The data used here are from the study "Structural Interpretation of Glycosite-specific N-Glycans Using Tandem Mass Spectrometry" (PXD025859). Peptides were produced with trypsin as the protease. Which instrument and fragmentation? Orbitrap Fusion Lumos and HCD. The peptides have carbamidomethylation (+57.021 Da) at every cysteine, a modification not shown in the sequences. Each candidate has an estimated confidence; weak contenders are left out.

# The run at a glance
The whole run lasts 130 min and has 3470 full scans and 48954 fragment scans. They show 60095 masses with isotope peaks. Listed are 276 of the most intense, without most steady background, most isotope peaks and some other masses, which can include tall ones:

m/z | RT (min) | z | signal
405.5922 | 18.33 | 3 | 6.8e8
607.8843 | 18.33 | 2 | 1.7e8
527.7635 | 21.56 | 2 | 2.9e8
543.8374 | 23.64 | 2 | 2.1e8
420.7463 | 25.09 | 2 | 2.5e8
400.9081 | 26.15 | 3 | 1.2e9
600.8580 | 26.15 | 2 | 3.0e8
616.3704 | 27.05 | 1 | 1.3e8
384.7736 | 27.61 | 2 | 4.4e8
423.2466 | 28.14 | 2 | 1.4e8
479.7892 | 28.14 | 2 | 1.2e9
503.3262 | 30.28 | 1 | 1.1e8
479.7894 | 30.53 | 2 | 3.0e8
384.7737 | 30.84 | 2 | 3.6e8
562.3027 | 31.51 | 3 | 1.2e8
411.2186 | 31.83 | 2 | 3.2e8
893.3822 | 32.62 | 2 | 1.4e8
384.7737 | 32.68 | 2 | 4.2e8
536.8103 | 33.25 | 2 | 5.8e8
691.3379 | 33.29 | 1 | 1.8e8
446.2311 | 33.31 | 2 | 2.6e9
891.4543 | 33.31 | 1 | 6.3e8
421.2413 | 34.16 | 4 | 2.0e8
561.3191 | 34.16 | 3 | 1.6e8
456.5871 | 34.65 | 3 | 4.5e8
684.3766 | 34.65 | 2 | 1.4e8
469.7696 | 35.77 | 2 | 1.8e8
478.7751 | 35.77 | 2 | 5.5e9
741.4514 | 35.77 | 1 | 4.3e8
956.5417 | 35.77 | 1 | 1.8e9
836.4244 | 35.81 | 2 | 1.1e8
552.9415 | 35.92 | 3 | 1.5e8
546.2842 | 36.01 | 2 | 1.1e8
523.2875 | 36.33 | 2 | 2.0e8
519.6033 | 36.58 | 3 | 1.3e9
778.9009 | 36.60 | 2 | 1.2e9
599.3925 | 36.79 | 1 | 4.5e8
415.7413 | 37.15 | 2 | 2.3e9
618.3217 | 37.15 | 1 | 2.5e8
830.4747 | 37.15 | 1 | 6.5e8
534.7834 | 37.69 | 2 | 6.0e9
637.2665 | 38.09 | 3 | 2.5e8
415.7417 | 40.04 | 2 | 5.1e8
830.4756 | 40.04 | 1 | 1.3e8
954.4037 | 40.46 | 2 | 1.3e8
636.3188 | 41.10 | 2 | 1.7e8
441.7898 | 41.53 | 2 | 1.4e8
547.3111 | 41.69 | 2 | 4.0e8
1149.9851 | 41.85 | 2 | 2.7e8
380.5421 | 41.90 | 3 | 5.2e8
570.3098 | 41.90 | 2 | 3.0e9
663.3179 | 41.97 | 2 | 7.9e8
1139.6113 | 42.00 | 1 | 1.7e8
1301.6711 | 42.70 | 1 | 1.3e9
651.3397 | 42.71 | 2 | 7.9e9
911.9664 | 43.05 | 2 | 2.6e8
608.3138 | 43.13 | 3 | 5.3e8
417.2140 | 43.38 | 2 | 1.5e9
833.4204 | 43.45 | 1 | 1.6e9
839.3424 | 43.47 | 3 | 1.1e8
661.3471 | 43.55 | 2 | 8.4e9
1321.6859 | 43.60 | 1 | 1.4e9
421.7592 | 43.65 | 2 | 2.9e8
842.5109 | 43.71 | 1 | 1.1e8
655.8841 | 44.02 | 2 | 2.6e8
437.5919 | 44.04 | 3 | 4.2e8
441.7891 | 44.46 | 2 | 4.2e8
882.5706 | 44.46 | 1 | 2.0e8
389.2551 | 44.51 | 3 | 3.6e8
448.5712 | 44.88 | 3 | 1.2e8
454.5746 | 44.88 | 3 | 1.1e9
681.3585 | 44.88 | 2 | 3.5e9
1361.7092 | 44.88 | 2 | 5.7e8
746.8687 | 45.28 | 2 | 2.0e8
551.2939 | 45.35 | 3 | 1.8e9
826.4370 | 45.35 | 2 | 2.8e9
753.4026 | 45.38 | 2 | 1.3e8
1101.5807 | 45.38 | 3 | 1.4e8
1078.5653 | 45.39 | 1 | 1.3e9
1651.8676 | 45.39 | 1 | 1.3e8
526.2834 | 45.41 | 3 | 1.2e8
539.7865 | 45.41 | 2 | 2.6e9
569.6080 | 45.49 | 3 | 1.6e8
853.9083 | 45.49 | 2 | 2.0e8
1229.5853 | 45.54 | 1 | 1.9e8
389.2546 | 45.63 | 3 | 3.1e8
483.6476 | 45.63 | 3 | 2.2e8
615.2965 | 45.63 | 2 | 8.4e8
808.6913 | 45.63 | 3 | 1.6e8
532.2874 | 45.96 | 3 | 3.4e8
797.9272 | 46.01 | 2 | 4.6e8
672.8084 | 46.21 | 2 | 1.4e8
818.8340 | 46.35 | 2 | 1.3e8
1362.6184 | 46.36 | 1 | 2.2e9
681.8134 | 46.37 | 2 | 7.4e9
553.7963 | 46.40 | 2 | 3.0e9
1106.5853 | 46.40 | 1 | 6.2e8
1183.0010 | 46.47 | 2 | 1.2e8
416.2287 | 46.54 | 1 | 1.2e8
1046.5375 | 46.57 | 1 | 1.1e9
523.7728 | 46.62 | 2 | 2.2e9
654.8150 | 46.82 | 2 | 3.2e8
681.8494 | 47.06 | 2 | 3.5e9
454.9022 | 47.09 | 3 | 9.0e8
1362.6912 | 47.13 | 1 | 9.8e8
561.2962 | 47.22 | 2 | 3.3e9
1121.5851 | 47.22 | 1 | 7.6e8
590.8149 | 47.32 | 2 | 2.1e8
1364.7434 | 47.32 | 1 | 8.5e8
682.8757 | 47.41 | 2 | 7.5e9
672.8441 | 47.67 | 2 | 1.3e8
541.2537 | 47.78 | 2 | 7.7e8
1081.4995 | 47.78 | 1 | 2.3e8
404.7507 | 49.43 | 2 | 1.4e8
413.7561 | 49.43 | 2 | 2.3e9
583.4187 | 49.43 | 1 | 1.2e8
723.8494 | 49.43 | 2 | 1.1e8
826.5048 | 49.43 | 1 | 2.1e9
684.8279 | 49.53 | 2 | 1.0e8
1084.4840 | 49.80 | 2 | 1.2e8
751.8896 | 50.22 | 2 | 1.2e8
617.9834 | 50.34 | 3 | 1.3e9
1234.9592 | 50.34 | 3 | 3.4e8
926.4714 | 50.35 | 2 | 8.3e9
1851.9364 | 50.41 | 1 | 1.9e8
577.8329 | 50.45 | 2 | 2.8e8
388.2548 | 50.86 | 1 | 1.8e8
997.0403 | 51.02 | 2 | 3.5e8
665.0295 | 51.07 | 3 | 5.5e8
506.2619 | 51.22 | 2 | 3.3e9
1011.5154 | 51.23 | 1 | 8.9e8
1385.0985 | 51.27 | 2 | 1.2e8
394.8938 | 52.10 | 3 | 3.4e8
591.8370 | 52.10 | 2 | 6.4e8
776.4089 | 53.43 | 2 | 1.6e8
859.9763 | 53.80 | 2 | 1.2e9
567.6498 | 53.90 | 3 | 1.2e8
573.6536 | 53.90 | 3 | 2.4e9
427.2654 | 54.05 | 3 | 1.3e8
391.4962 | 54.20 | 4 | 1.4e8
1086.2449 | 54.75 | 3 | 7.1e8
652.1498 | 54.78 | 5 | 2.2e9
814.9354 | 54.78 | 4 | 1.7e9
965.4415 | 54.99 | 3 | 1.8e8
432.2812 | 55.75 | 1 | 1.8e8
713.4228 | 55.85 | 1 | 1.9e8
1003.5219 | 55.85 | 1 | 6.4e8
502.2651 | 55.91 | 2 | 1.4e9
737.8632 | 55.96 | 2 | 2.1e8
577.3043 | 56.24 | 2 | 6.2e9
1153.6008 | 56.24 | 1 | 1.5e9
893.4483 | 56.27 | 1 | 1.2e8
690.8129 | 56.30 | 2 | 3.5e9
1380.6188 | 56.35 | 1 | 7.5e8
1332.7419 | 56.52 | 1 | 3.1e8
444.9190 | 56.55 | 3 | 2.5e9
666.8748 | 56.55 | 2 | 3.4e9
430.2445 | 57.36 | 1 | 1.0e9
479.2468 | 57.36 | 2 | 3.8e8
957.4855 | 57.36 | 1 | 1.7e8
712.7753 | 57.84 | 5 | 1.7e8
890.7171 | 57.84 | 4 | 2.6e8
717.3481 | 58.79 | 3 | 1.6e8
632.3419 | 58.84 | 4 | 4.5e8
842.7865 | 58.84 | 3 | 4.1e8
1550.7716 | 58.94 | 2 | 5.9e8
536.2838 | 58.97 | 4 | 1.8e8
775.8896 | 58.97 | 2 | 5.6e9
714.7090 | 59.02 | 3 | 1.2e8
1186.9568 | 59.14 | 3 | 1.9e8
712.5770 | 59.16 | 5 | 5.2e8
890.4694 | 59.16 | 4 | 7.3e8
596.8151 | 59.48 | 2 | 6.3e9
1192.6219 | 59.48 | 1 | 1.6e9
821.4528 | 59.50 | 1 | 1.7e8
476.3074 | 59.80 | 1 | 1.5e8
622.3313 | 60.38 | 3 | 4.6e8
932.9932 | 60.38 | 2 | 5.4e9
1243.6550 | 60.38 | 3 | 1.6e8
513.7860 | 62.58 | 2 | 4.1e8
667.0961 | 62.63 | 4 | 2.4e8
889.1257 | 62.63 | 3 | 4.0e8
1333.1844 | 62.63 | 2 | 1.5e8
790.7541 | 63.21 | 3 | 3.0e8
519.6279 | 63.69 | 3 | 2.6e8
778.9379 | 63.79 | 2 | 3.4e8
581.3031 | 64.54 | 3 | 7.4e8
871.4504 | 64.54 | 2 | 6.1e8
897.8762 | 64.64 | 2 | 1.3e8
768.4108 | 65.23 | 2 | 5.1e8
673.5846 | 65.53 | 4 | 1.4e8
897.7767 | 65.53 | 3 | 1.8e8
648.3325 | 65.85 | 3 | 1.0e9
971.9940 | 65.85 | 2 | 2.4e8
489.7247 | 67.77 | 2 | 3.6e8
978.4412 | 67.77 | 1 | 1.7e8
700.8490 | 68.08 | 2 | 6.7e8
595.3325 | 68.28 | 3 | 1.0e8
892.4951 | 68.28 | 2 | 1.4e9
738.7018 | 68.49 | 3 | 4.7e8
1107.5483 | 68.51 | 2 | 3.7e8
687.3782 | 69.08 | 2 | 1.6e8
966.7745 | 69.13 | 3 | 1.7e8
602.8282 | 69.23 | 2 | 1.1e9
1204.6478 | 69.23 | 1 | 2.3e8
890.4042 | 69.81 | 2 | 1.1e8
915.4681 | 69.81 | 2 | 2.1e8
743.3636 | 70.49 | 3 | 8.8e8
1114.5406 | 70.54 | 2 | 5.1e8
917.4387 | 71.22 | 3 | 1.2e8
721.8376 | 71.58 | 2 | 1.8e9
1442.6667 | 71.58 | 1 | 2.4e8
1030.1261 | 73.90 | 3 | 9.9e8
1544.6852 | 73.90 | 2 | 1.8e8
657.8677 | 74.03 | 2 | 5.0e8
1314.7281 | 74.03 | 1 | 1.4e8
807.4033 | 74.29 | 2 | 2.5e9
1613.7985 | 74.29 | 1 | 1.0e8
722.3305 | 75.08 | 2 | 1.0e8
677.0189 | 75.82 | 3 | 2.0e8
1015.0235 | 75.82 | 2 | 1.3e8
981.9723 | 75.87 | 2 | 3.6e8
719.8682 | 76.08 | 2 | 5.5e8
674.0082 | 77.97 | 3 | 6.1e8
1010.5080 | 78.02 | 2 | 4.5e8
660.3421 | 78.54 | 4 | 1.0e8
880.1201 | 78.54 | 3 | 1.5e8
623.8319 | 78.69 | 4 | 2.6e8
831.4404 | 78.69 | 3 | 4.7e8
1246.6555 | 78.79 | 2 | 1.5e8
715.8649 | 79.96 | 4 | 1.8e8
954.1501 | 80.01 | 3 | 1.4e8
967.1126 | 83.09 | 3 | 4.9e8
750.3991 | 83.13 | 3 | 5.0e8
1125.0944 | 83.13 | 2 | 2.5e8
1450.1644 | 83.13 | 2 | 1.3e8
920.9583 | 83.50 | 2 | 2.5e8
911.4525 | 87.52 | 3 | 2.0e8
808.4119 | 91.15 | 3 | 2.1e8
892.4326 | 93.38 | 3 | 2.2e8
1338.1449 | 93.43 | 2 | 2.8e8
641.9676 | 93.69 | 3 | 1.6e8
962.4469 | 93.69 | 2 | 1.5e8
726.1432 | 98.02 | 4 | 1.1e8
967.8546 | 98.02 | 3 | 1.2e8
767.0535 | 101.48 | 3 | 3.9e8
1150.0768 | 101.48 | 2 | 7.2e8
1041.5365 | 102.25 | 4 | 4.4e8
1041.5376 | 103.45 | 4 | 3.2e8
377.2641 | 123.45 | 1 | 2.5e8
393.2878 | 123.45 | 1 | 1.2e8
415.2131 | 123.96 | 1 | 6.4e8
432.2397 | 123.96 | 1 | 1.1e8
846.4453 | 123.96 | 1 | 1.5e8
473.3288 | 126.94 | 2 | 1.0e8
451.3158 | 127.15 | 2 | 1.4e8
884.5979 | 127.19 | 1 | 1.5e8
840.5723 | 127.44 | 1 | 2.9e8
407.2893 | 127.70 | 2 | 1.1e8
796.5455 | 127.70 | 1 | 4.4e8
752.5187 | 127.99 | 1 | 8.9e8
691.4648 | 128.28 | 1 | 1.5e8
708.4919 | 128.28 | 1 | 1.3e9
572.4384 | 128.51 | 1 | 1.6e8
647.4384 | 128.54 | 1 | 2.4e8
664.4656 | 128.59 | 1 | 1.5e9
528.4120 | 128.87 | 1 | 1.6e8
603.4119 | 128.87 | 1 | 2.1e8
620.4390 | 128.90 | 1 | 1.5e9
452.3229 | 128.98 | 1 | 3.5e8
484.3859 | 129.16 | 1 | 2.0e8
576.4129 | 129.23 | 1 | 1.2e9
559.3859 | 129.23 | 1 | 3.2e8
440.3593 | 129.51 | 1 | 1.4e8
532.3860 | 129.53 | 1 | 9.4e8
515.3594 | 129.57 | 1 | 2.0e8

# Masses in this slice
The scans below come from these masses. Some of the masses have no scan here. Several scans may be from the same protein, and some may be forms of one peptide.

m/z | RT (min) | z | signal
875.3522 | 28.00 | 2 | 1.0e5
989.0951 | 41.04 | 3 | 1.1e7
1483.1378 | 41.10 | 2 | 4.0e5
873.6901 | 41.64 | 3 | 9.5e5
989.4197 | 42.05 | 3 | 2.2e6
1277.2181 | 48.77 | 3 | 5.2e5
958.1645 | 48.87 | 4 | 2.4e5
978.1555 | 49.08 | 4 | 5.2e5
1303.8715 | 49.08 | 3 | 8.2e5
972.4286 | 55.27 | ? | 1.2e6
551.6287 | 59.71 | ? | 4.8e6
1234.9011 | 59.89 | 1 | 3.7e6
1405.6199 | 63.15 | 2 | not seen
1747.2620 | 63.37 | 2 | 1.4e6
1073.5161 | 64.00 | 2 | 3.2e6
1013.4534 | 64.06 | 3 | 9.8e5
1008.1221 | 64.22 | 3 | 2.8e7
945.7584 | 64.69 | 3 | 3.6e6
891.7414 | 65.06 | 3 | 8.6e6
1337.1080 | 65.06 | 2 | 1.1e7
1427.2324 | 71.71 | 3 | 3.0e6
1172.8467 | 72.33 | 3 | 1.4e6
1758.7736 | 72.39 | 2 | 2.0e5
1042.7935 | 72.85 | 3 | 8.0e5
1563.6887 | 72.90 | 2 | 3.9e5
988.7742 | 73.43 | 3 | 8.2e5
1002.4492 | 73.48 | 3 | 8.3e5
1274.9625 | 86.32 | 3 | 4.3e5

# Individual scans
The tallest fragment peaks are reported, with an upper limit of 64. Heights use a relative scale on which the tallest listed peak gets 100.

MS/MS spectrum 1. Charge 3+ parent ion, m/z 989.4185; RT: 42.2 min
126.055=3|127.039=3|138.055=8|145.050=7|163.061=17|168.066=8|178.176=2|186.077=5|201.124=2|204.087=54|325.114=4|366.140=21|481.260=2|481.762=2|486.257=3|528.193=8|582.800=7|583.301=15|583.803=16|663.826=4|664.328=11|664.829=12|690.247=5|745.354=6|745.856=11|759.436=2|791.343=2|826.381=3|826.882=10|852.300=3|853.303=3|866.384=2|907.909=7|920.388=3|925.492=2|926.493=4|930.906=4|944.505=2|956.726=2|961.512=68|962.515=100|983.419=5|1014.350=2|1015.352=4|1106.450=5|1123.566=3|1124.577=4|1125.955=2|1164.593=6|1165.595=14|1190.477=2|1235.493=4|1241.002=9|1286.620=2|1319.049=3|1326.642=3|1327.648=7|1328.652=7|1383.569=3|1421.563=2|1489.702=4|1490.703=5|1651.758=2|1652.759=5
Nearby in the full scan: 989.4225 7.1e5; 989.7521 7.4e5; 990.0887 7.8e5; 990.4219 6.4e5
Fragment ions:
201.124 → b(2)
486.257 → b(5)
791.343 → y(7)
866.384 → b(16)++
920.388 → y(8)
930.906 → b(17)++
983.419 → prec-H2O+++
1106.450 → y(10)
1125.955 → y(20)++
1190.477 → y(21)++
1235.493 → y(11)
1241.002 → y(22)++
1319.049 → y(24)++
1383.569 → y(25)++
1421.563 → y(13)
First choice: VTEGVTEEEDKEAQGQ[Deamidated]EGEEAEEGEEK, 0.75; else VTEGVTEEEDKEAQ[Deamidated]GQEGEEAEEGEEK, 0.10
Positional isomers that this scan does not fully resolve.

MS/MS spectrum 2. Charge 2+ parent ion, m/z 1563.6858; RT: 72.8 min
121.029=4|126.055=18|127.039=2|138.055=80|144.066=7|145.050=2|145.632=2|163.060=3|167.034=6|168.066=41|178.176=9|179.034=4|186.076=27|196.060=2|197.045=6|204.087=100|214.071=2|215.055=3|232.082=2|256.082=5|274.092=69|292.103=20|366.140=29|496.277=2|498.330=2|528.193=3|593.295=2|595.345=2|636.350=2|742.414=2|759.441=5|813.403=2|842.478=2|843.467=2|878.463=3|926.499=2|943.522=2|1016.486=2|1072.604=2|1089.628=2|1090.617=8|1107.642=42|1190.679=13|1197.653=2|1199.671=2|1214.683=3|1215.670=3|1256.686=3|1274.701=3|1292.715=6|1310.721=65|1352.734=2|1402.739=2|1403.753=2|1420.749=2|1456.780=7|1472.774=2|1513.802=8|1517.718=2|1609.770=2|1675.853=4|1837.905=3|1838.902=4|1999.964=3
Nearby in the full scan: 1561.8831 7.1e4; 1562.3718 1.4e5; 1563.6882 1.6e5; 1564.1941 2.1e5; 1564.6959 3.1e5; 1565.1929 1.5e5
Fragment ions:
138.055 → HexNAc fragment oxonium
144.066 → HexNAc fragment oxonium
168.066 → HexNAc-2H2O oxonium
186.076 → HexNAc-H2O oxonium
204.087 → HexNAc oxonium
274.092 → NeuAc-H2O oxonium
292.103 → NeuAc oxonium
366.140 → HexHexNAc oxonium
496.277 → y(4)
498.330 → b(5)
528.193 → Hex2HexNAc oxonium
593.295 → y(5)-NH3
595.345 → b(6)-NH3
742.414 → b(7)-NH3
759.441 → b(7)
842.478 → b(8)-H2O
843.467 → b(8)-NH3
878.463 → y(8)-NH3
943.522 → b(9)-H2O
1107.642 → Y0
1310.721 → Y1
1456.780 → Y1+Fuc
1513.802 → Y2
1675.853 → Y3
1837.905 → Y4
1838.902 → Y4 isotope
1999.964 → Y5
First choice: VLTLAN[Glycan:HexNAc3Hex6Fuc1NeuAc1]FTTK, 0.90

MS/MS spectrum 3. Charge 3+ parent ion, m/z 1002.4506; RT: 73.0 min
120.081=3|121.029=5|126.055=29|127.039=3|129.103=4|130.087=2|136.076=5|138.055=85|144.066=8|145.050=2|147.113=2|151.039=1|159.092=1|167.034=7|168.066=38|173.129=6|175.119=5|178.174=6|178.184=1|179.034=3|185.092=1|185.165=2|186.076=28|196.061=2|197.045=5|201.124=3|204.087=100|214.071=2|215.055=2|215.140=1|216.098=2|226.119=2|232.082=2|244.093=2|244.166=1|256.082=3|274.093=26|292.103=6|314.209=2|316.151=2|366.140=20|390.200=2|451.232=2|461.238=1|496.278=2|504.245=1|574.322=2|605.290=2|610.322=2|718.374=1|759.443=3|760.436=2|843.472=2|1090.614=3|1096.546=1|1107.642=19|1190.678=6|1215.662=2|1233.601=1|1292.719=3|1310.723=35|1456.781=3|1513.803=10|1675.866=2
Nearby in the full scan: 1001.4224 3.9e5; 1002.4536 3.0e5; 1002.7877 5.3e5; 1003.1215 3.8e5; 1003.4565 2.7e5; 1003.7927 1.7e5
Fragment ions:
120.081 → F immonium
129.103 → y(1)-H2O
130.087 → y(1)-NH3
138.055 → HexNAc fragment oxonium
144.066 → HexNAc fragment oxonium
147.113 → y(1)
168.066 → HexNAc-2H2O oxonium
185.165 → a(2)
186.076 → HexNAc-H2O oxonium
204.087 → HexNAc oxonium
215.140 → int(LT)
274.093 → NeuAc-H2O oxonium
292.103 → NeuAc oxonium
314.209 → b(3)
366.140 → HexHexNAc oxonium
496.278 → y(4)
610.322 → y(5)
759.443 → b(7)
843.472 → b(8)-NH3
1107.642 → Y0
1310.723 → Y1
1456.781 → Y1+Fuc
1513.803 → Y2
1675.866 → Y3
First choice: VLTLAN[Glycan:HexNAc4Hex4Fuc1NeuAc1]FTTK, 0.90

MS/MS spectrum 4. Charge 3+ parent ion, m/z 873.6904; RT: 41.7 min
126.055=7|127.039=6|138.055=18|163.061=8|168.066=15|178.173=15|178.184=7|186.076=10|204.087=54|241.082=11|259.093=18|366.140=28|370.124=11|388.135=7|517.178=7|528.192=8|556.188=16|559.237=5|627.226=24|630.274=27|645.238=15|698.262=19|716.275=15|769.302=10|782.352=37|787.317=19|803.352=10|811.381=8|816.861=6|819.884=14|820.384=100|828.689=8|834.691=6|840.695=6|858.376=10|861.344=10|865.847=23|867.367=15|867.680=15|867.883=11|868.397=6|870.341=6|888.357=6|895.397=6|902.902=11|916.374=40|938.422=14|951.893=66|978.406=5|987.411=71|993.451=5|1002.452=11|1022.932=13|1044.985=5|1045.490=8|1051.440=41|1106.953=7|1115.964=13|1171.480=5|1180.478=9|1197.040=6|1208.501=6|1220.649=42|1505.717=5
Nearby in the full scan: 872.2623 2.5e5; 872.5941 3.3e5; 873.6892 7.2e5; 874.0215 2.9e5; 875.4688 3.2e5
Fragment ions:
241.082 → b(2)-H2O
259.093 → b(2)
370.124 → b(3)-H2O
388.135 → b(3)
517.178 → b(4)
556.188 → b(5)-H2O
627.226 → b(6)-H2O
645.238 → b(6)
698.262 → b(7)-H2O
716.275 → b(7)
769.302 → b(8)-H2O
782.352 → y(14)++
787.317 → b(8)
816.861 → y(15)-H3PO4++
840.695 → prec-H3PO4+++
865.847 → y(15)++
867.680 → prec-NH3+++
870.341 → b(9)-H2O
888.357 → b(9)
902.902 → y(17)-H3PO4++
916.374 → y(16)++
938.422 → y(18)-H3PO4++
951.893 → y(17)++
978.406 → y(18)-H2O++
987.411 → y(18)++
1002.452 → y(20)-H3PO4++
1022.932 → y(19)++
1051.440 → y(20)++
1106.953 → y(21)-H2O++
1115.964 → y(21)++
1171.480 → y(22)-H2O++
1180.478 → y(22)++
First choice: EEEEGAAATS[Phospho]PPAEEAAS[Phospho]PEKETK isolated at M+1, 0.65; else EEEEGAAATS[Phospho]PPAEEAASPEKET[Phospho]K isolated at M+1, 0.20; else EEEEGAAATSPPAEEAAS[Phospho]PEKET[Phospho]K isolated at M+1, 0.05
Positional isomers that this scan does not fully resolve.

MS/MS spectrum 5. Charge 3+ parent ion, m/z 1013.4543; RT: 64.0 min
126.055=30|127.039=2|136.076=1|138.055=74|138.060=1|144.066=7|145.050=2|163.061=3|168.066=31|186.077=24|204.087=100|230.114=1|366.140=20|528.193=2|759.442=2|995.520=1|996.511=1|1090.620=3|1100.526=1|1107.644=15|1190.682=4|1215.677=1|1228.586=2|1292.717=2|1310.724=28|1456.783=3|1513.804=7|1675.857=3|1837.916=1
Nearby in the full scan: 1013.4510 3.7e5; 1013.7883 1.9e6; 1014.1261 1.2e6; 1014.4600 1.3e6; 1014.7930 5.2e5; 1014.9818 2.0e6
Fragment ions: -
First choice: no confident match

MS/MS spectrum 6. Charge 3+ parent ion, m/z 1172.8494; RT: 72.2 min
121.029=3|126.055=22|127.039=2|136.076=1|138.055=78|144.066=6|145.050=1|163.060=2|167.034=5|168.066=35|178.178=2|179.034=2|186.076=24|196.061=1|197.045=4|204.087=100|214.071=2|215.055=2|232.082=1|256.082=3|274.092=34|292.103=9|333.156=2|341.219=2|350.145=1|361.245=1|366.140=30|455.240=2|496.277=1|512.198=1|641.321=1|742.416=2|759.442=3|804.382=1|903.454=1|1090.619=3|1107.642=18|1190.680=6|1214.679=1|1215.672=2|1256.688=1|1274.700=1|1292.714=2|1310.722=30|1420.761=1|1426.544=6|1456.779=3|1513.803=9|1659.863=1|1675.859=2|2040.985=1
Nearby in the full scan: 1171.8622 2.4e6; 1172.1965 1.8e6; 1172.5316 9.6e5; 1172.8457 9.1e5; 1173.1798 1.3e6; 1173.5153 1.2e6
Fragment ions:
138.055 → HexNAc fragment oxonium
144.066 → HexNAc fragment oxonium
168.066 → HexNAc-2H2O oxonium
186.076 → HexNAc-H2O oxonium
204.087 → HexNAc oxonium
274.092 → NeuAc-H2O oxonium
292.103 → NeuAc oxonium
333.156 → int(ANF)
366.140 → HexHexNAc oxonium
496.277 → y(4)
512.198 → HexHexNAcFuc oxonium
742.416 → b(7)-NH3
759.442 → b(7)
1107.642 → Y0
1310.722 → Y1
1456.779 → Y1+Fuc
1513.803 → Y2
1659.863 → Y2+Fuc
1675.859 → Y3
First choice: VLTLANFTTK plus an N-glycan near 2409 Da; its composition is open, 0.90

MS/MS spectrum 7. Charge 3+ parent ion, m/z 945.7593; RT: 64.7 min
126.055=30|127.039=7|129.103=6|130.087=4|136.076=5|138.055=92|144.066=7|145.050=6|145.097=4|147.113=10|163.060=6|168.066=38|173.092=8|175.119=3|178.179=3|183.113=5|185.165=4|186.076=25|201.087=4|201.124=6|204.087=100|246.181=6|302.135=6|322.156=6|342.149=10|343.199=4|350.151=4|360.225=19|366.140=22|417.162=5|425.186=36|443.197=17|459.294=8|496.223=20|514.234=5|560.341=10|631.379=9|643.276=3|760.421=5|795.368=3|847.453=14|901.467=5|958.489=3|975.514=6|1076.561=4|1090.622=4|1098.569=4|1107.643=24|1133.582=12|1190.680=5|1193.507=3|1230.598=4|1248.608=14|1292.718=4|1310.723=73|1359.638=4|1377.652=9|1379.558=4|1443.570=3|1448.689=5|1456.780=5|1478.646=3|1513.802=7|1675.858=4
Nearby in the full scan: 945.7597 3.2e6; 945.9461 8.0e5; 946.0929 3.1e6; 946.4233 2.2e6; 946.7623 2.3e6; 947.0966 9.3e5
Fragment ions: -
First choice: no confident match

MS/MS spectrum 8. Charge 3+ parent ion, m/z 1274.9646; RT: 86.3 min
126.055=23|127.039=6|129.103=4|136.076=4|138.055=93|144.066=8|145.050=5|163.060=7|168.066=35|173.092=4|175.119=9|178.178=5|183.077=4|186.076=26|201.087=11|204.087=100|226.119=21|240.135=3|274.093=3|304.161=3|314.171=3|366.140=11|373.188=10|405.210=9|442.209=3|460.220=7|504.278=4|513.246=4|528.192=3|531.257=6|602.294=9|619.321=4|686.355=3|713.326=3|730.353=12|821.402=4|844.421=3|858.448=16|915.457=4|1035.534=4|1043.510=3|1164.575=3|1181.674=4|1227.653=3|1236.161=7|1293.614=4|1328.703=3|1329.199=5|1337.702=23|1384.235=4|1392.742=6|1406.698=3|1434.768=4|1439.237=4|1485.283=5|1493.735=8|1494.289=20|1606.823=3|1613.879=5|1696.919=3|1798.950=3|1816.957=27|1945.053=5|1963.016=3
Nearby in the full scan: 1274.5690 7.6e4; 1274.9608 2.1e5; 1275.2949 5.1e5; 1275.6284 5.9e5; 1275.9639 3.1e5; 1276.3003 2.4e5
Fragment ions:
138.055 → HexNAc fragment oxonium
144.066 → HexNAc fragment oxonium
168.066 → HexNAc-2H2O oxonium
173.092 → a(2)
175.119 → y(1)
183.077 → b(2)-H2O
186.076 → HexNAc-H2O oxonium
201.087 → b(2)
204.087 → HexNAc oxonium
226.119 → int(PQ)
304.161 → y(2)
314.171 → b(3)
366.140 → HexHexNAc oxonium
373.188 → int(PQF)
405.210 → y(3)
460.220 → int(PQFS)
504.278 → y(4)
528.192 → Hex2HexNAc oxonium
531.257 → int(PQFSA)
602.294 → int(PQFSAA)
686.355 → b(6)
844.421 → b(8)
915.457 → b(9)
1043.510 → b(10)
1227.653 → y(22)-NH3++
1236.161 → y(22)++
1392.742 → Y0++
1494.289 → Y1++
1613.879 → y(14)
First choice: EAIPQFSAAQKPLLSLEETLNVTER, glycosylated (about 1038 Da of glycan, composition uncertain), 0.90

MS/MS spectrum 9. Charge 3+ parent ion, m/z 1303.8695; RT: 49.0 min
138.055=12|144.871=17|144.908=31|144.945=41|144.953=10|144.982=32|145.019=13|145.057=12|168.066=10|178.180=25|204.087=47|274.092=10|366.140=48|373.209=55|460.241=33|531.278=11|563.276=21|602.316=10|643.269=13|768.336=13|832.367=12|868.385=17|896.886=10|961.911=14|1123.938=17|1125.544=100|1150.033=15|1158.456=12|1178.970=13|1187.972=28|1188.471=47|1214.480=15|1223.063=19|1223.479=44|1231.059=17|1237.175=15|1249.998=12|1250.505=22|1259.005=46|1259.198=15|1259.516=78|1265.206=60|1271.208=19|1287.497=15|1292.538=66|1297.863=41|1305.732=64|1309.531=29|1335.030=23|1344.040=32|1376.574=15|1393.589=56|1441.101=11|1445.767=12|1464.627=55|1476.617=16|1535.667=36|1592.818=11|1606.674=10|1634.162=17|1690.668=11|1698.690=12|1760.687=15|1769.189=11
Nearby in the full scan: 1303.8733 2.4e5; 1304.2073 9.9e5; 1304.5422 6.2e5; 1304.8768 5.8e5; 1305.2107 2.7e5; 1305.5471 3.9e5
Fragment ions:
373.209 → y(3)
460.241 → y(4)
531.278 → y(5)
563.276 → y(11)++
602.316 → y(6)
643.269 → b(6)
768.336 → y(15)++
832.367 → y(17)++
896.886 → y(18)++
1123.938 → b(20)++
1125.544 → y(11)
1158.456 → b(11)
1178.970 → b(22)-H2O++
1187.972 → b(22)++
1188.471 → b(22)++ isotope
1214.480 → b(23)-H2O++
1223.479 → b(23)++
1237.175 → y(35)+++
1249.998 → b(24)-H2O++
1250.505 → b(24)-H2O++ isotope
1259.005 → b(24)++
1259.516 → b(24)++ isotope
1271.208 → prec-H3PO4+++
1287.497 → b(12)
1292.538 → y(12)
1297.863 → prec-H2O+++
1309.531 → b(25)++
1344.040 → b(26)-H3PO4++
1376.574 → y(26)++
1393.589 → y(13)
1441.101 → y(27)++
1464.627 → y(14)
1476.617 → y(28)++
1535.667 → y(15)
1634.162 → y(31)++
1698.690 → y(32)++
1760.687 → b(34)-NH3++
1769.189 → b(34)++
First choice: EAQGQEGEEAEEGEEKEEEEGAAATS[Phospho]PPAEEAASPEK, 0.98

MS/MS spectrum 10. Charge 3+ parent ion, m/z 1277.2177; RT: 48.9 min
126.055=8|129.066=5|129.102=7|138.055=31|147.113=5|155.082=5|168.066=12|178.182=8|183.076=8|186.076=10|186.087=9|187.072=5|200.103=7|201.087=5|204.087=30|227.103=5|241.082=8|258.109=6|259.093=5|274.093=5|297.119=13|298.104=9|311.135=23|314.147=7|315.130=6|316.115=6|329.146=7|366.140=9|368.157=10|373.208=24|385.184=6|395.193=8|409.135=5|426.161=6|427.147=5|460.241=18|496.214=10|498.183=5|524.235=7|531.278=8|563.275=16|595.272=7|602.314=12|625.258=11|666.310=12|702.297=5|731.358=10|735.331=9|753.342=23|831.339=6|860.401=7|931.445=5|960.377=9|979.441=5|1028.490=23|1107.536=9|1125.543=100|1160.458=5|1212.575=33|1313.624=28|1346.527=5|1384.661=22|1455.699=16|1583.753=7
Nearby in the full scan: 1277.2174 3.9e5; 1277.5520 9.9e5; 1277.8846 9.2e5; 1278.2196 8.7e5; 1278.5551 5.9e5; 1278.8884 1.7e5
Relative to scan 9, the neutral mass is about 79.96 Da lighter. The peaks in common include scan 9's y(3), y(4), y(5), y(6), y(11) and y(11)++. Shifted by that mass: scan 9's y(12) to 1212.575, y(13) to 1313.624, y(14) to 1384.661, y(15) to 1455.699.
Fragment ions:
129.066 → int(GA)
129.102 → y(1)-H2O
147.113 → y(1)
183.076 → b(2)-H2O
186.087 → int(QG)
187.072 → int(EG)
200.103 → int(AQ)
201.087 → b(2)
227.103 → int(PE)
241.082 → int(EE-H2O)
258.109 → int(QE)
259.093 → int(EE)
297.119 → int(GQE-H2O)
298.104 → int(EGE-H2O)
311.135 → b(3)-H2O
314.147 → int(QGQ)
315.130 → int(GQE)
316.115 → int(EGE)
329.146 → b(3)
368.157 → b(4)-H2O
373.208 → y(3)
385.184 → int(AQGQ)
395.193 → int(PPAE)
460.241 → y(4)
496.214 → b(5)-H2O
524.235 → int(PPAEE)
531.278 → y(5)
563.275 → y(11)++
595.272 → int(PPAEEA)
602.314 → y(6)
625.258 → b(6)-H2O
731.358 → y(7)
860.401 → y(8)
931.445 → y(9)
1028.490 → y(10)
1107.536 → y(11)-H2O
1125.543 → y(11)
1212.575 → y(12)
1313.624 → y(13)
1384.661 → y(14)
1455.699 → y(15)
1583.753 → y(17)
First choice: EAQGQEGEEAEEGEEKEEEEGAAATSPPAEEAASPEK, 0.90

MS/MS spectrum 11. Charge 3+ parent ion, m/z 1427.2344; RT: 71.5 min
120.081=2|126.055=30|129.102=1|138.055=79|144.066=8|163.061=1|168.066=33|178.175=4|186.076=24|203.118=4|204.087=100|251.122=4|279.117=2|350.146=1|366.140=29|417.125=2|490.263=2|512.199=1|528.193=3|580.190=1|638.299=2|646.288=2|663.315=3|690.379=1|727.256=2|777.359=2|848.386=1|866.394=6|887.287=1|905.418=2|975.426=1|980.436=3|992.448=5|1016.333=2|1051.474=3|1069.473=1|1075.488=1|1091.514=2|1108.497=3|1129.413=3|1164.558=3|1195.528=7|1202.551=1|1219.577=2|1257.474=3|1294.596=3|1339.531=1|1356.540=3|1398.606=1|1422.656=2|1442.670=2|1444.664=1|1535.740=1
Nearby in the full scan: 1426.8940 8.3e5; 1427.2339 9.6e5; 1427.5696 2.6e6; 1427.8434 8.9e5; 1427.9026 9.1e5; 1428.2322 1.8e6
Fragment ions: -
First choice: no peptide assigned

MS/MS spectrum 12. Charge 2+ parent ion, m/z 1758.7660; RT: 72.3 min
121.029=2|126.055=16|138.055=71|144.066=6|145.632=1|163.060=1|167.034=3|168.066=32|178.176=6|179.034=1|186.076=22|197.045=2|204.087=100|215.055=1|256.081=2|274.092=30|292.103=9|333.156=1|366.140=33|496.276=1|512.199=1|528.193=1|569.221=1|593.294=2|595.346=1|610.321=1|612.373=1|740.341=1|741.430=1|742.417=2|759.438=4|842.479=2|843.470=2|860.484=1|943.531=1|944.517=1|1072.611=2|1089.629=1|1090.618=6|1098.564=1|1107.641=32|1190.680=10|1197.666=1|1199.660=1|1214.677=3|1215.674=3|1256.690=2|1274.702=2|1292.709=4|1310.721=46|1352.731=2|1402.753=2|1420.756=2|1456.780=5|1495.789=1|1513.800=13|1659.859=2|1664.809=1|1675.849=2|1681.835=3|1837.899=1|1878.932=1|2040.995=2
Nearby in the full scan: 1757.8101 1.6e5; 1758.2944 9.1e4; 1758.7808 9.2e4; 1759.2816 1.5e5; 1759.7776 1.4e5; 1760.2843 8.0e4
Fragment ions:
138.055 → HexNAc fragment oxonium
144.066 → HexNAc fragment oxonium
168.066 → HexNAc-2H2O oxonium
186.076 → HexNAc-H2O oxonium
204.087 → HexNAc oxonium
274.092 → NeuAc-H2O oxonium
292.103 → NeuAc oxonium
333.156 → int(ANF)
366.140 → HexHexNAc oxonium
496.276 → y(4)
512.199 → HexHexNAcFuc oxonium
528.193 → Hex2HexNAc oxonium
593.294 → y(5)-NH3
595.346 → b(6)-NH3
610.321 → y(5)
612.373 → b(6)
741.430 → b(7)-H2O
742.417 → b(7)-NH3
759.438 → b(7)
842.479 → b(8)-H2O
843.470 → b(8)-NH3
860.484 → b(8)
943.531 → b(9)-H2O
944.517 → b(9)-NH3
1107.641 → Y0
1310.721 → Y1
1456.780 → Y1+Fuc
1513.800 → Y2
1659.859 → Y2+Fuc
1675.849 → Y3
1837.899 → Y4
First choice: VLTLANFTTK, glycosylated (about 2409 Da of glycan, composition uncertain), 0.90

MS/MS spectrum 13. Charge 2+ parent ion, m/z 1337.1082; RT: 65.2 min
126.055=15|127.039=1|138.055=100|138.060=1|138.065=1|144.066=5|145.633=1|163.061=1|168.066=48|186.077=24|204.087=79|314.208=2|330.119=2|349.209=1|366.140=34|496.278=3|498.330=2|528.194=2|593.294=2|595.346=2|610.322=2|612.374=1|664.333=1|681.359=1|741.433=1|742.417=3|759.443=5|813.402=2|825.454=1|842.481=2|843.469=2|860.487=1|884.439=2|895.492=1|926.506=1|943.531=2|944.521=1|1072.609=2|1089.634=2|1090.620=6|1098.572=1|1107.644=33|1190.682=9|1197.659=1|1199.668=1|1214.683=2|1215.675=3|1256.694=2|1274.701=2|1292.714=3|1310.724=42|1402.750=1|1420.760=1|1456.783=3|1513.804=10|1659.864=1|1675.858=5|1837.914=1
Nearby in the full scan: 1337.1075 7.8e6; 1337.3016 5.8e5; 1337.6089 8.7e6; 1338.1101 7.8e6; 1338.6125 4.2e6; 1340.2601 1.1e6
Fragment ions:
138.055 → HexNAc fragment oxonium
144.066 → HexNAc fragment oxonium
168.066 → HexNAc-2H2O oxonium
186.077 → HexNAc-H2O oxonium
204.087 → HexNAc oxonium
314.208 → b(3)
349.209 → y(3)
366.140 → HexHexNAc oxonium
496.278 → y(4)
498.330 → b(5)
528.194 → Hex2HexNAc oxonium
593.294 → y(5)-NH3
595.346 → b(6)-NH3
610.322 → y(5)
612.374 → b(6)
664.333 → y(6)-NH3
681.359 → y(6)
741.433 → b(7)-H2O
742.417 → b(7)-NH3
759.443 → b(7)
842.481 → b(8)-H2O
843.469 → b(8)-NH3
860.487 → b(8)
895.492 → y(8)
943.531 → b(9)-H2O
1107.644 → Y0
1310.724 → Y1
1456.783 → Y1+Fuc
1513.804 → Y2
1659.864 → Y2+Fuc
1675.858 → Y3
1837.914 → Y4
First choice: VLTLAN[Glycan:HexNAc3Hex5Fuc1]FTTK, 0.90

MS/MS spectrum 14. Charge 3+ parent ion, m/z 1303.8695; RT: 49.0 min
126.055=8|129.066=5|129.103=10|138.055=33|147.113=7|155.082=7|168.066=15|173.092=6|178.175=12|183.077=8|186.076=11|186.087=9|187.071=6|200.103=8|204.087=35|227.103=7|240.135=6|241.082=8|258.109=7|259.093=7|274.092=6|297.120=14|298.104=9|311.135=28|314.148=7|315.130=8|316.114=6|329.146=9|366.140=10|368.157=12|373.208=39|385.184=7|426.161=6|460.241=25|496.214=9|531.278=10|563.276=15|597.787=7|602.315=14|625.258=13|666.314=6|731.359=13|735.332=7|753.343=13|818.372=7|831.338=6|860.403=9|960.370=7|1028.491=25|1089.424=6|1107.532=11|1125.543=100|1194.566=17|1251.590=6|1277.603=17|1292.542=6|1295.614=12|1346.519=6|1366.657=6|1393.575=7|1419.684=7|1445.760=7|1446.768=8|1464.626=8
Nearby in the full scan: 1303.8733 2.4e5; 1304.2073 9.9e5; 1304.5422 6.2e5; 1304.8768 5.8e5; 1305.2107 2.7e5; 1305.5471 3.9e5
Same precursor as scan 9 and at about the same time. Shared peaks include scan 9's y(3), y(4), y(5), y(6), y(11), y(11)++, y(12) and y(14).
Fragment ions:
129.066 → int(GA)
129.103 → y(1)-H2O
147.113 → y(1)
173.092 → a(2)
183.077 → b(2)-H2O
186.087 → int(QG)
187.071 → int(EG)
200.103 → int(AQ)
227.103 → int(PE)
241.082 → int(EE-H2O)
258.109 → int(QE)
259.093 → int(EE)
297.120 → int(GQE-H2O)
298.104 → int(EGE-H2O)
311.135 → b(3)-H2O
314.148 → int(QGQ)
315.130 → int(GQE)
316.114 → int(EGE)
329.146 → b(3)
368.157 → b(4)-H2O
373.208 → y(3)
385.184 → int(AQGQ)
460.241 → y(4)
496.214 → b(5)-H2O
531.278 → y(5)
563.276 → y(11)++
597.787 → y(12)-H3PO4++
602.315 → y(6)
625.258 → b(6)-H2O
731.359 → y(7)
860.403 → y(8)
1028.491 → y(10)
1107.532 → y(11)-H2O
1125.543 → y(11)
1194.566 → y(12)-H3PO4
1292.542 → y(12)
1295.614 → y(13)-H3PO4
1366.657 → y(14)-H3PO4
1464.626 → y(14)
First choice: EAQGQEGEEAEEGEEKEEEEGAAATS[Phospho]PPAEEAASPEK, 0.90

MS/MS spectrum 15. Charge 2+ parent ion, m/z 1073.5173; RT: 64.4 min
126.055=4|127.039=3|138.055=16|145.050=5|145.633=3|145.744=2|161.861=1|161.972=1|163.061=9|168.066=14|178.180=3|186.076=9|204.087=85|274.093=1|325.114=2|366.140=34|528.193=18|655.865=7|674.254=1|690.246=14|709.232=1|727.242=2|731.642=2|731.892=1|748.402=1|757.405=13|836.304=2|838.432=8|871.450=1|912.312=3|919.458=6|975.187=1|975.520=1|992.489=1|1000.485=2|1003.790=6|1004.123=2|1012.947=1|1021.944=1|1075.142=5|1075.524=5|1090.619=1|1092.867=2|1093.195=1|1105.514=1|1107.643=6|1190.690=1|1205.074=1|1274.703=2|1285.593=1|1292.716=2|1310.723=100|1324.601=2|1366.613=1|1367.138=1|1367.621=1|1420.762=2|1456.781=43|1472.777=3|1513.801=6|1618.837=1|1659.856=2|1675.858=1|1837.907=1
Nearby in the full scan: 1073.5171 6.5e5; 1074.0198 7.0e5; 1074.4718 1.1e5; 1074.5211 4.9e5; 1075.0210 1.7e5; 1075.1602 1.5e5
Fragment ions: -
First choice: unknown

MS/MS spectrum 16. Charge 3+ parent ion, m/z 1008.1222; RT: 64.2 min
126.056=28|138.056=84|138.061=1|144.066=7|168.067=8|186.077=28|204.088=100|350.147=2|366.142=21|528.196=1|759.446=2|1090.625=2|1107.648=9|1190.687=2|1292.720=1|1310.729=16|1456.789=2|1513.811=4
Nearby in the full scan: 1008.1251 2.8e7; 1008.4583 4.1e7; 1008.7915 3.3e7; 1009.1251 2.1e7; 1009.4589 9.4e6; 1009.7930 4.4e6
Fragment ions: -
First choice: no confident match

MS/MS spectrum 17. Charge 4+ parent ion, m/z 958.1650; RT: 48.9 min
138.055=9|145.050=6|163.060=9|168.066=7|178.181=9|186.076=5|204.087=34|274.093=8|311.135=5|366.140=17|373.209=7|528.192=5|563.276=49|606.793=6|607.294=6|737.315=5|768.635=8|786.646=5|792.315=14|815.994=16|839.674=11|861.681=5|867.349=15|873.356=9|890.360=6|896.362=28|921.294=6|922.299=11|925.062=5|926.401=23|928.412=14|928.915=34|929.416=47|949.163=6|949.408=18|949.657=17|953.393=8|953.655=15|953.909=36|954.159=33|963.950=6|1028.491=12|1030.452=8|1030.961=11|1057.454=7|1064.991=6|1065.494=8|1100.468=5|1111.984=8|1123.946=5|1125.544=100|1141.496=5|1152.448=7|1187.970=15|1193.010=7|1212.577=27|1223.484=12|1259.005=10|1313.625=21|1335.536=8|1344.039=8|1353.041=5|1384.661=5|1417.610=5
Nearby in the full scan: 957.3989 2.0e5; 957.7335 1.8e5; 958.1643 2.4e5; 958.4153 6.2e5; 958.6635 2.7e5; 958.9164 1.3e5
The same neutral mass as scan 10, at another charge and at about the same time. The peaks in common include scan 10's y(3), y(10), y(11), y(11)++, y(12), y(13) and y(14).
Fragment ions:
311.135 → b(3)-H2O
373.209 → y(3)
563.276 → y(11)++
606.793 → y(12)++
607.294 → y(12)++ isotope
953.655 → prec-H2O++++
953.909 → prec-NH3++++
954.159 → prec-NH3++++ isotope
1028.491 → y(10)
1123.946 → b(20)++
1125.544 → y(11)
1152.448 → b(21)++
1187.970 → b(22)++
1212.577 → y(12)
1223.484 → b(23)++
1259.005 → b(24)++
1313.625 → y(13)
1344.039 → b(26)-H2O++
1353.041 → b(26)++
1384.661 → y(14)
First choice: EAQGQEGEEAEEGEEKEEEEGAAATSPPAEEAASPEK, 0.90

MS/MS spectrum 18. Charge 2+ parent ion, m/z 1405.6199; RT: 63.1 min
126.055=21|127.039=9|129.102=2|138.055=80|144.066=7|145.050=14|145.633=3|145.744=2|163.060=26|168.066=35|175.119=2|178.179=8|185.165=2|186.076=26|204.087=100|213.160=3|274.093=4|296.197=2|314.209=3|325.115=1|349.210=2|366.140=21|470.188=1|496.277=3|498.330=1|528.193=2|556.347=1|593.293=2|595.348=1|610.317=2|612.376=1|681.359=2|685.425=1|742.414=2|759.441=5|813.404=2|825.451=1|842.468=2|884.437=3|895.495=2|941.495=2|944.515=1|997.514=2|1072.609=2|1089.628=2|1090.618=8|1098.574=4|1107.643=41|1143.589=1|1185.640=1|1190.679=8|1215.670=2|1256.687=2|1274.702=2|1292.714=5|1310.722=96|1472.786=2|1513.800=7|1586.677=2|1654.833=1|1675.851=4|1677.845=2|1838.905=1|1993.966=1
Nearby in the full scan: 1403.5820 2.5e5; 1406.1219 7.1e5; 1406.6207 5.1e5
Fragment ions:
129.102 → y(1)-H2O
138.055 → HexNAc fragment oxonium
144.066 → HexNAc fragment oxonium
168.066 → HexNAc-2H2O oxonium
185.165 → a(2)
186.076 → HexNAc-H2O oxonium
204.087 → HexNAc oxonium
213.160 → b(2)
296.197 → b(3)-H2O
314.209 → b(3)
349.210 → y(3)
366.140 → HexHexNAc oxonium
496.277 → y(4)
498.330 → b(5)
528.193 → Hex2HexNAc oxonium
593.293 → y(5)-NH3
595.348 → b(6)-NH3
610.317 → y(5)
612.376 → b(6)
681.359 → y(6)
742.414 → b(7)-NH3
759.441 → b(7)
842.468 → b(8)-H2O
895.495 → y(8)
944.515 → b(9)-NH3
1107.643 → Y0
1310.722 → Y1
1513.800 → Y2
1675.851 → Y3
First choice: VLTLAN[Glycan:HexNAc2Hex8]FTTK, 0.90

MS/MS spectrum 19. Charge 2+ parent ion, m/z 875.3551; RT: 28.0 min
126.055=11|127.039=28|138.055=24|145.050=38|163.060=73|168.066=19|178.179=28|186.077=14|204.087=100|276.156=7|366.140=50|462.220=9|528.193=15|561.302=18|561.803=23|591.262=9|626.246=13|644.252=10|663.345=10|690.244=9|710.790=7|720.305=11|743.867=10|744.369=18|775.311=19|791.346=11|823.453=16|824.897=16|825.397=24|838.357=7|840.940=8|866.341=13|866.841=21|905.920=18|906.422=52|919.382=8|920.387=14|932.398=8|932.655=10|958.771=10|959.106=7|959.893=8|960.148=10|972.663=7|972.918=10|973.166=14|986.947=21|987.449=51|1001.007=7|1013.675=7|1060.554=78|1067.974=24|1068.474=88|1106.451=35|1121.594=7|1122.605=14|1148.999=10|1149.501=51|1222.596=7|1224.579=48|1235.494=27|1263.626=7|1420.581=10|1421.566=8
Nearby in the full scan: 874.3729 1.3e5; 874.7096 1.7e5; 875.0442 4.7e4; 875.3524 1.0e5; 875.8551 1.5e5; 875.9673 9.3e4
Fragment ions:
276.156 → y(2)
462.220 → y(4)
591.262 → y(5)
626.246 → b(6)-H2O
644.252 → b(6)
710.790 → y(13)++
720.305 → y(6)
775.311 → y(14)++
791.346 → y(7)
866.341 → prec-H2O++
866.841 → prec-NH3++
920.387 → y(8)
1106.451 → y(10)
1235.494 → y(11)
1420.581 → y(13)
First choice: EAQ[Deamidated]GQEGEEAEEGEEK, 0.80; else EAQGQ[Deamidated]EGEEAEEGEEK, 0.20
Positional isomers that this scan does not fully resolve.

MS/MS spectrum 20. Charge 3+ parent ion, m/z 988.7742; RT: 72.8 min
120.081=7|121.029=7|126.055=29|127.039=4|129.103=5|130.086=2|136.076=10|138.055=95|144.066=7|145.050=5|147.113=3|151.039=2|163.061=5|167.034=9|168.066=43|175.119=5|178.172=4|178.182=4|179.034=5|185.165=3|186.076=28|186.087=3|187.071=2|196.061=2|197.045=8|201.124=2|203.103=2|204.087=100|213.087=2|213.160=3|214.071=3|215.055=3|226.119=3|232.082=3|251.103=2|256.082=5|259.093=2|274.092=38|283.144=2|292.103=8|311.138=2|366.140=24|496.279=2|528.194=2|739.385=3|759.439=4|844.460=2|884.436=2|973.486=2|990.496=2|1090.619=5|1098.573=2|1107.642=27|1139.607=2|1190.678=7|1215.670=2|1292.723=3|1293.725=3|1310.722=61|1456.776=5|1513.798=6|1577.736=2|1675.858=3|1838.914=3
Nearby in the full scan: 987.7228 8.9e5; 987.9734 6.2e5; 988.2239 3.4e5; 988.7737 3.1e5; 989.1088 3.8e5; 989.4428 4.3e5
Fragment ions:
120.081 → F immonium
129.103 → y(1)-H2O
130.086 → y(1)-NH3
138.055 → HexNAc fragment oxonium
144.066 → HexNAc fragment oxonium
147.113 → y(1)
168.066 → HexNAc-2H2O oxonium
185.165 → a(2)
186.076 → HexNAc-H2O oxonium
186.087 → int(AN)
203.103 → int(TT)
204.087 → HexNAc oxonium
213.160 → b(2)
274.092 → NeuAc-H2O oxonium
292.103 → NeuAc oxonium
366.140 → HexHexNAc oxonium
496.279 → y(4)
528.194 → Hex2HexNAc oxonium
759.439 → b(7)
1107.642 → Y0
1310.722 → Y1
1456.776 → Y1+Fuc
1513.798 → Y2
1675.858 → Y3
First choice: VLTLAN[Glycan:HexNAc3Hex5Fuc1NeuAc1]FTTK, 0.90

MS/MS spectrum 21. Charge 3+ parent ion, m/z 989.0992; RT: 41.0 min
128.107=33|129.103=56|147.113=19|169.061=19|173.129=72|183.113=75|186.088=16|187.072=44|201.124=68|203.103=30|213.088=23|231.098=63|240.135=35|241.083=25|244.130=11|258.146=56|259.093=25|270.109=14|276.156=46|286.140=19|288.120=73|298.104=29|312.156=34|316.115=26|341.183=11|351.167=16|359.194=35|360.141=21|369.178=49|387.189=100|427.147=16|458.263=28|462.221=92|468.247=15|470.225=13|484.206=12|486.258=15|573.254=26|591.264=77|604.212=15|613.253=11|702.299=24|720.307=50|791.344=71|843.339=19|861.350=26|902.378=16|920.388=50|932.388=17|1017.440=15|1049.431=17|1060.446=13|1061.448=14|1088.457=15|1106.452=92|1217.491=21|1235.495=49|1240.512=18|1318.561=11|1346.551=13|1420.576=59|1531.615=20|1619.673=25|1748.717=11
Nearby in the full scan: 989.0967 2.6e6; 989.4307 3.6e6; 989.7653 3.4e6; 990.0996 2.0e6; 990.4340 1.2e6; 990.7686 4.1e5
Fragment ions:
129.103 → y(1)-H2O
147.113 → y(1)
169.061 → int(EG-H2O)
173.129 → a(2)
183.113 → b(2)-H2O
186.088 → int(QG)
187.072 → int(EG)
201.124 → b(2)
203.103 → y(3)++
213.088 → int(TE-H2O)
231.098 → int(TE)
241.083 → int(EE-H2O)
244.130 → int(DK)
258.146 → y(2)-H2O
259.093 → int(EE)
270.109 → int(TEG-H2O)
276.156 → y(2)
286.140 → int(EGV)
288.120 → int(TEG)
298.104 → int(EGE-H2O)
312.156 → b(3)-H2O
316.115 → int(EGE)
359.194 → a(4)
360.141 → int(TEE)
369.178 → b(4)-H2O
387.189 → b(4)
458.263 → a(5)
462.221 → y(4)
468.247 → b(5)-H2O
486.258 → b(5)
573.254 → y(5)-H2O
591.264 → y(5)
702.299 → y(6)-H2O
720.307 → y(6)
791.344 → y(7)
902.378 → y(8)-H2O
920.388 → y(8)
1049.431 → y(9)
1106.452 → y(10)
1217.491 → y(11)-H2O
1235.495 → y(11)
1240.512 → y(22)++
1318.561 → y(24)++
1420.576 → y(13)
1531.615 → y(14)-NH3
1619.673 → y(15)
1748.717 → y(16)
First choice: VTEGVTEEEDKEAQGQEGEEAEEGEEK, 0.99

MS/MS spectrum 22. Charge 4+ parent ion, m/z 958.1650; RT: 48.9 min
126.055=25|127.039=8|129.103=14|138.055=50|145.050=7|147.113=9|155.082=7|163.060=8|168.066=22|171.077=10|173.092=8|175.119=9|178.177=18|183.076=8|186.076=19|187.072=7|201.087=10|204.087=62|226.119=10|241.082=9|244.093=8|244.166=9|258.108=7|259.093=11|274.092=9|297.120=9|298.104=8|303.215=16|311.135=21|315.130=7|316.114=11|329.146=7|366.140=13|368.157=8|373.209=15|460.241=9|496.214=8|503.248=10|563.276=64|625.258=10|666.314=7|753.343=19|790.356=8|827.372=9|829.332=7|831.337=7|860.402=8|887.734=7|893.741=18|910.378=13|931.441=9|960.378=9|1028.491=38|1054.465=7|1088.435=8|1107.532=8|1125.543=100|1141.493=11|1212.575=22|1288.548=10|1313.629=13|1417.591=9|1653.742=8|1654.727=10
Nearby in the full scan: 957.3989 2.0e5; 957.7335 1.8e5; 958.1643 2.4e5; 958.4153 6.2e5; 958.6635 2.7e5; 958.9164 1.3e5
The same precursor as scan 17 and at about the same time. The peaks in common include scan 17's y(3), y(10), y(11), y(11)++, y(12) and y(13).
Fragment ions:
129.103 → y(1)-H2O
147.113 → y(1)
173.092 → a(2)
183.076 → b(2)-H2O
187.072 → int(EG)
201.087 → b(2)
241.082 → int(EE-H2O)
258.108 → int(QE)
259.093 → int(EE)
297.120 → int(GQE-H2O)
298.104 → int(EGE-H2O)
311.135 → b(3)-H2O
315.130 → int(GQE)
316.114 → int(EGE)
329.146 → b(3)
368.157 → b(4)-H2O
373.209 → y(3)
460.241 → y(4)
496.214 → b(5)-H2O
563.276 → y(11)++
625.258 → b(6)-H2O
829.332 → b(8)
860.402 → y(8)
931.441 → y(9)
1028.491 → y(10)
1107.532 → y(11)-H2O
1125.543 → y(11)
1212.575 → y(12)
1313.629 → y(13)
First choice: EAQGQEGEEAEEGEEKEEEEGAAATSPPAEEAASPEK, 0.90

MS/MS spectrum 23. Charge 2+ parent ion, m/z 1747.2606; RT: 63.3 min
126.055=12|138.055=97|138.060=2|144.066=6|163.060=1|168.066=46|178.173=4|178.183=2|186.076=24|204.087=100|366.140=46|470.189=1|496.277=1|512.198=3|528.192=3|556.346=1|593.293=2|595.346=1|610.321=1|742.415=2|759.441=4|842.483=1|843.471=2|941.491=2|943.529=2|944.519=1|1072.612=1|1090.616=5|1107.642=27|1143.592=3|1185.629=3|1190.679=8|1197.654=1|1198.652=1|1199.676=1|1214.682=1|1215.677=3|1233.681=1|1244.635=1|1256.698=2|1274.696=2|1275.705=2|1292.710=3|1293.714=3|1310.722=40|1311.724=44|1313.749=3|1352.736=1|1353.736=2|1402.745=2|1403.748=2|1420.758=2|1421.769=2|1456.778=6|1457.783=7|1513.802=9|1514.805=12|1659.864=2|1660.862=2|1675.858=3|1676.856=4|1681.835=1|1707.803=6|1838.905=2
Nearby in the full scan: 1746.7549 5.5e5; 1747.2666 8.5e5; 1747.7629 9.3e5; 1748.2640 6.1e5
Fragment ions:
138.055 → HexNAc fragment oxonium
144.066 → HexNAc fragment oxonium
168.066 → HexNAc-2H2O oxonium
186.076 → HexNAc-H2O oxonium
204.087 → HexNAc oxonium
366.140 → HexHexNAc oxonium
496.277 → y(4)
512.198 → HexHexNAcFuc oxonium
528.192 → Hex2HexNAc oxonium
593.293 → y(5)-NH3
595.346 → b(6)-NH3
610.321 → y(5)
742.415 → b(7)-NH3
759.441 → b(7)
842.483 → b(8)-H2O
843.471 → b(8)-NH3
943.529 → b(9)-H2O
944.519 → b(9)-NH3
1107.642 → Y0
1310.722 → Y1
1311.724 → Y1 isotope
1456.778 → Y1+Fuc
1457.783 → Y1+Fuc isotope
1513.802 → Y2
1514.805 → Y2 isotope
1659.864 → Y2+Fuc
1660.862 → Y2+Fuc isotope
1675.858 → Y3
1676.856 → Y3 isotope
First choice: VLTLANFTTK plus an N-glycan near 2385 Da; its composition is open, taking the precursor as the M+1 isotope peak, 0.90

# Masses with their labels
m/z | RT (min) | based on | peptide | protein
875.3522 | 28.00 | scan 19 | EAQ[Deamidated]GQEGEEAEEGEEK (site uncertain) | Nefh
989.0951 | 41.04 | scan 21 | VTEGVTEEEDKEAQGQEGEEAEEGEEK | Nefh
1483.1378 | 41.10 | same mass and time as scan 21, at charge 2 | VTEGVTEEEDKEAQGQEGEEAEEGEEK | Nefh
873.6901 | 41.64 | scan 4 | EEEEGAAATS[Phospho]PPAEEAAS[Phospho]PEKETK isolated at M+1 (site uncertain) | Nefh
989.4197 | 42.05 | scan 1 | VTEGVTEEEDKEAQGQ[Deamidated]EGEEAEEGEEK (site uncertain) | Nefh
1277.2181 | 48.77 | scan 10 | EAQGQEGEEAEEGEEKEEEEGAAATSPPAEEAASPEK | Nefh
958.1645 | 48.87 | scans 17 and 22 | EAQGQEGEEAEEGEEKEEEEGAAATSPPAEEAASPEK | Nefh
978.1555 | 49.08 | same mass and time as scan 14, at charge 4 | EAQGQEGEEAEEGEEKEEEEGAAATS[Phospho]PPAEEAASPEK | Nefh
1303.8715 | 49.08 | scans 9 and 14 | EAQGQEGEEAEEGEEKEEEEGAAATS[Phospho]PPAEEAASPEK | Nefh
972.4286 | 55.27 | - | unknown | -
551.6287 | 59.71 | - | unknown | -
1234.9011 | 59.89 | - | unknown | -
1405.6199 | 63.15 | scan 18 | VLTLAN[Glycan:HexNAc2Hex8]FTTK | Thy1
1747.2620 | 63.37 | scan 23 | VLTLANFTTK, glycosylated (about 2385 Da of glycan, composition uncertain), taking the precursor as the M+1 isotope peak | Thy1
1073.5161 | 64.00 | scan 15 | unknown | -
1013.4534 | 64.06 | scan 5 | unknown | -
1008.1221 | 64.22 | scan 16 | unknown | -
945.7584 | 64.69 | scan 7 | unknown | -
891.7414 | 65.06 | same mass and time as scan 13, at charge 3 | VLTLAN[Glycan:HexNAc3Hex5Fuc1]FTTK | Thy1
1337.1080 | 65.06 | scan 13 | VLTLAN[Glycan:HexNAc3Hex5Fuc1]FTTK | Thy1
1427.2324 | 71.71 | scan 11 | unknown | -
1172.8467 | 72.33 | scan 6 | VLTLANFTTK, glycosylated (about 2409 Da of glycan, composition uncertain) | Thy1
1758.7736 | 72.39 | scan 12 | VLTLANFTTK plus an N-glycan near 2409 Da; its composition is open | Thy1
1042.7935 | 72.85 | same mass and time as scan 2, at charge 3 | VLTLAN[Glycan:HexNAc3Hex6Fuc1NeuAc1]FTTK | Thy1
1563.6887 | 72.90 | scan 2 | VLTLAN[Glycan:HexNAc3Hex6Fuc1NeuAc1]FTTK | Thy1
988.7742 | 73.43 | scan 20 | VLTLAN[Glycan:HexNAc3Hex5Fuc1NeuAc1]FTTK | Thy1
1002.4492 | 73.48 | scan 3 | VLTLAN[Glycan:HexNAc4Hex4Fuc1NeuAc1]FTTK | Thy1
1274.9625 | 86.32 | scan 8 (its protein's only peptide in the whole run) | EAIPQFSAAQKPLLSLEETLNVTER with an N-glycan of about 1038 Da, composition not settled | Ttyh1 (rests on one peptide)

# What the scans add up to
- Scans 1, 4, 9, 10, 14, 17, 19, 21 and 22: 4 peptides of Neurofilament heavy polypeptide (Nefh, P19246). These scans cover residues 464-514 of its 1090 residues.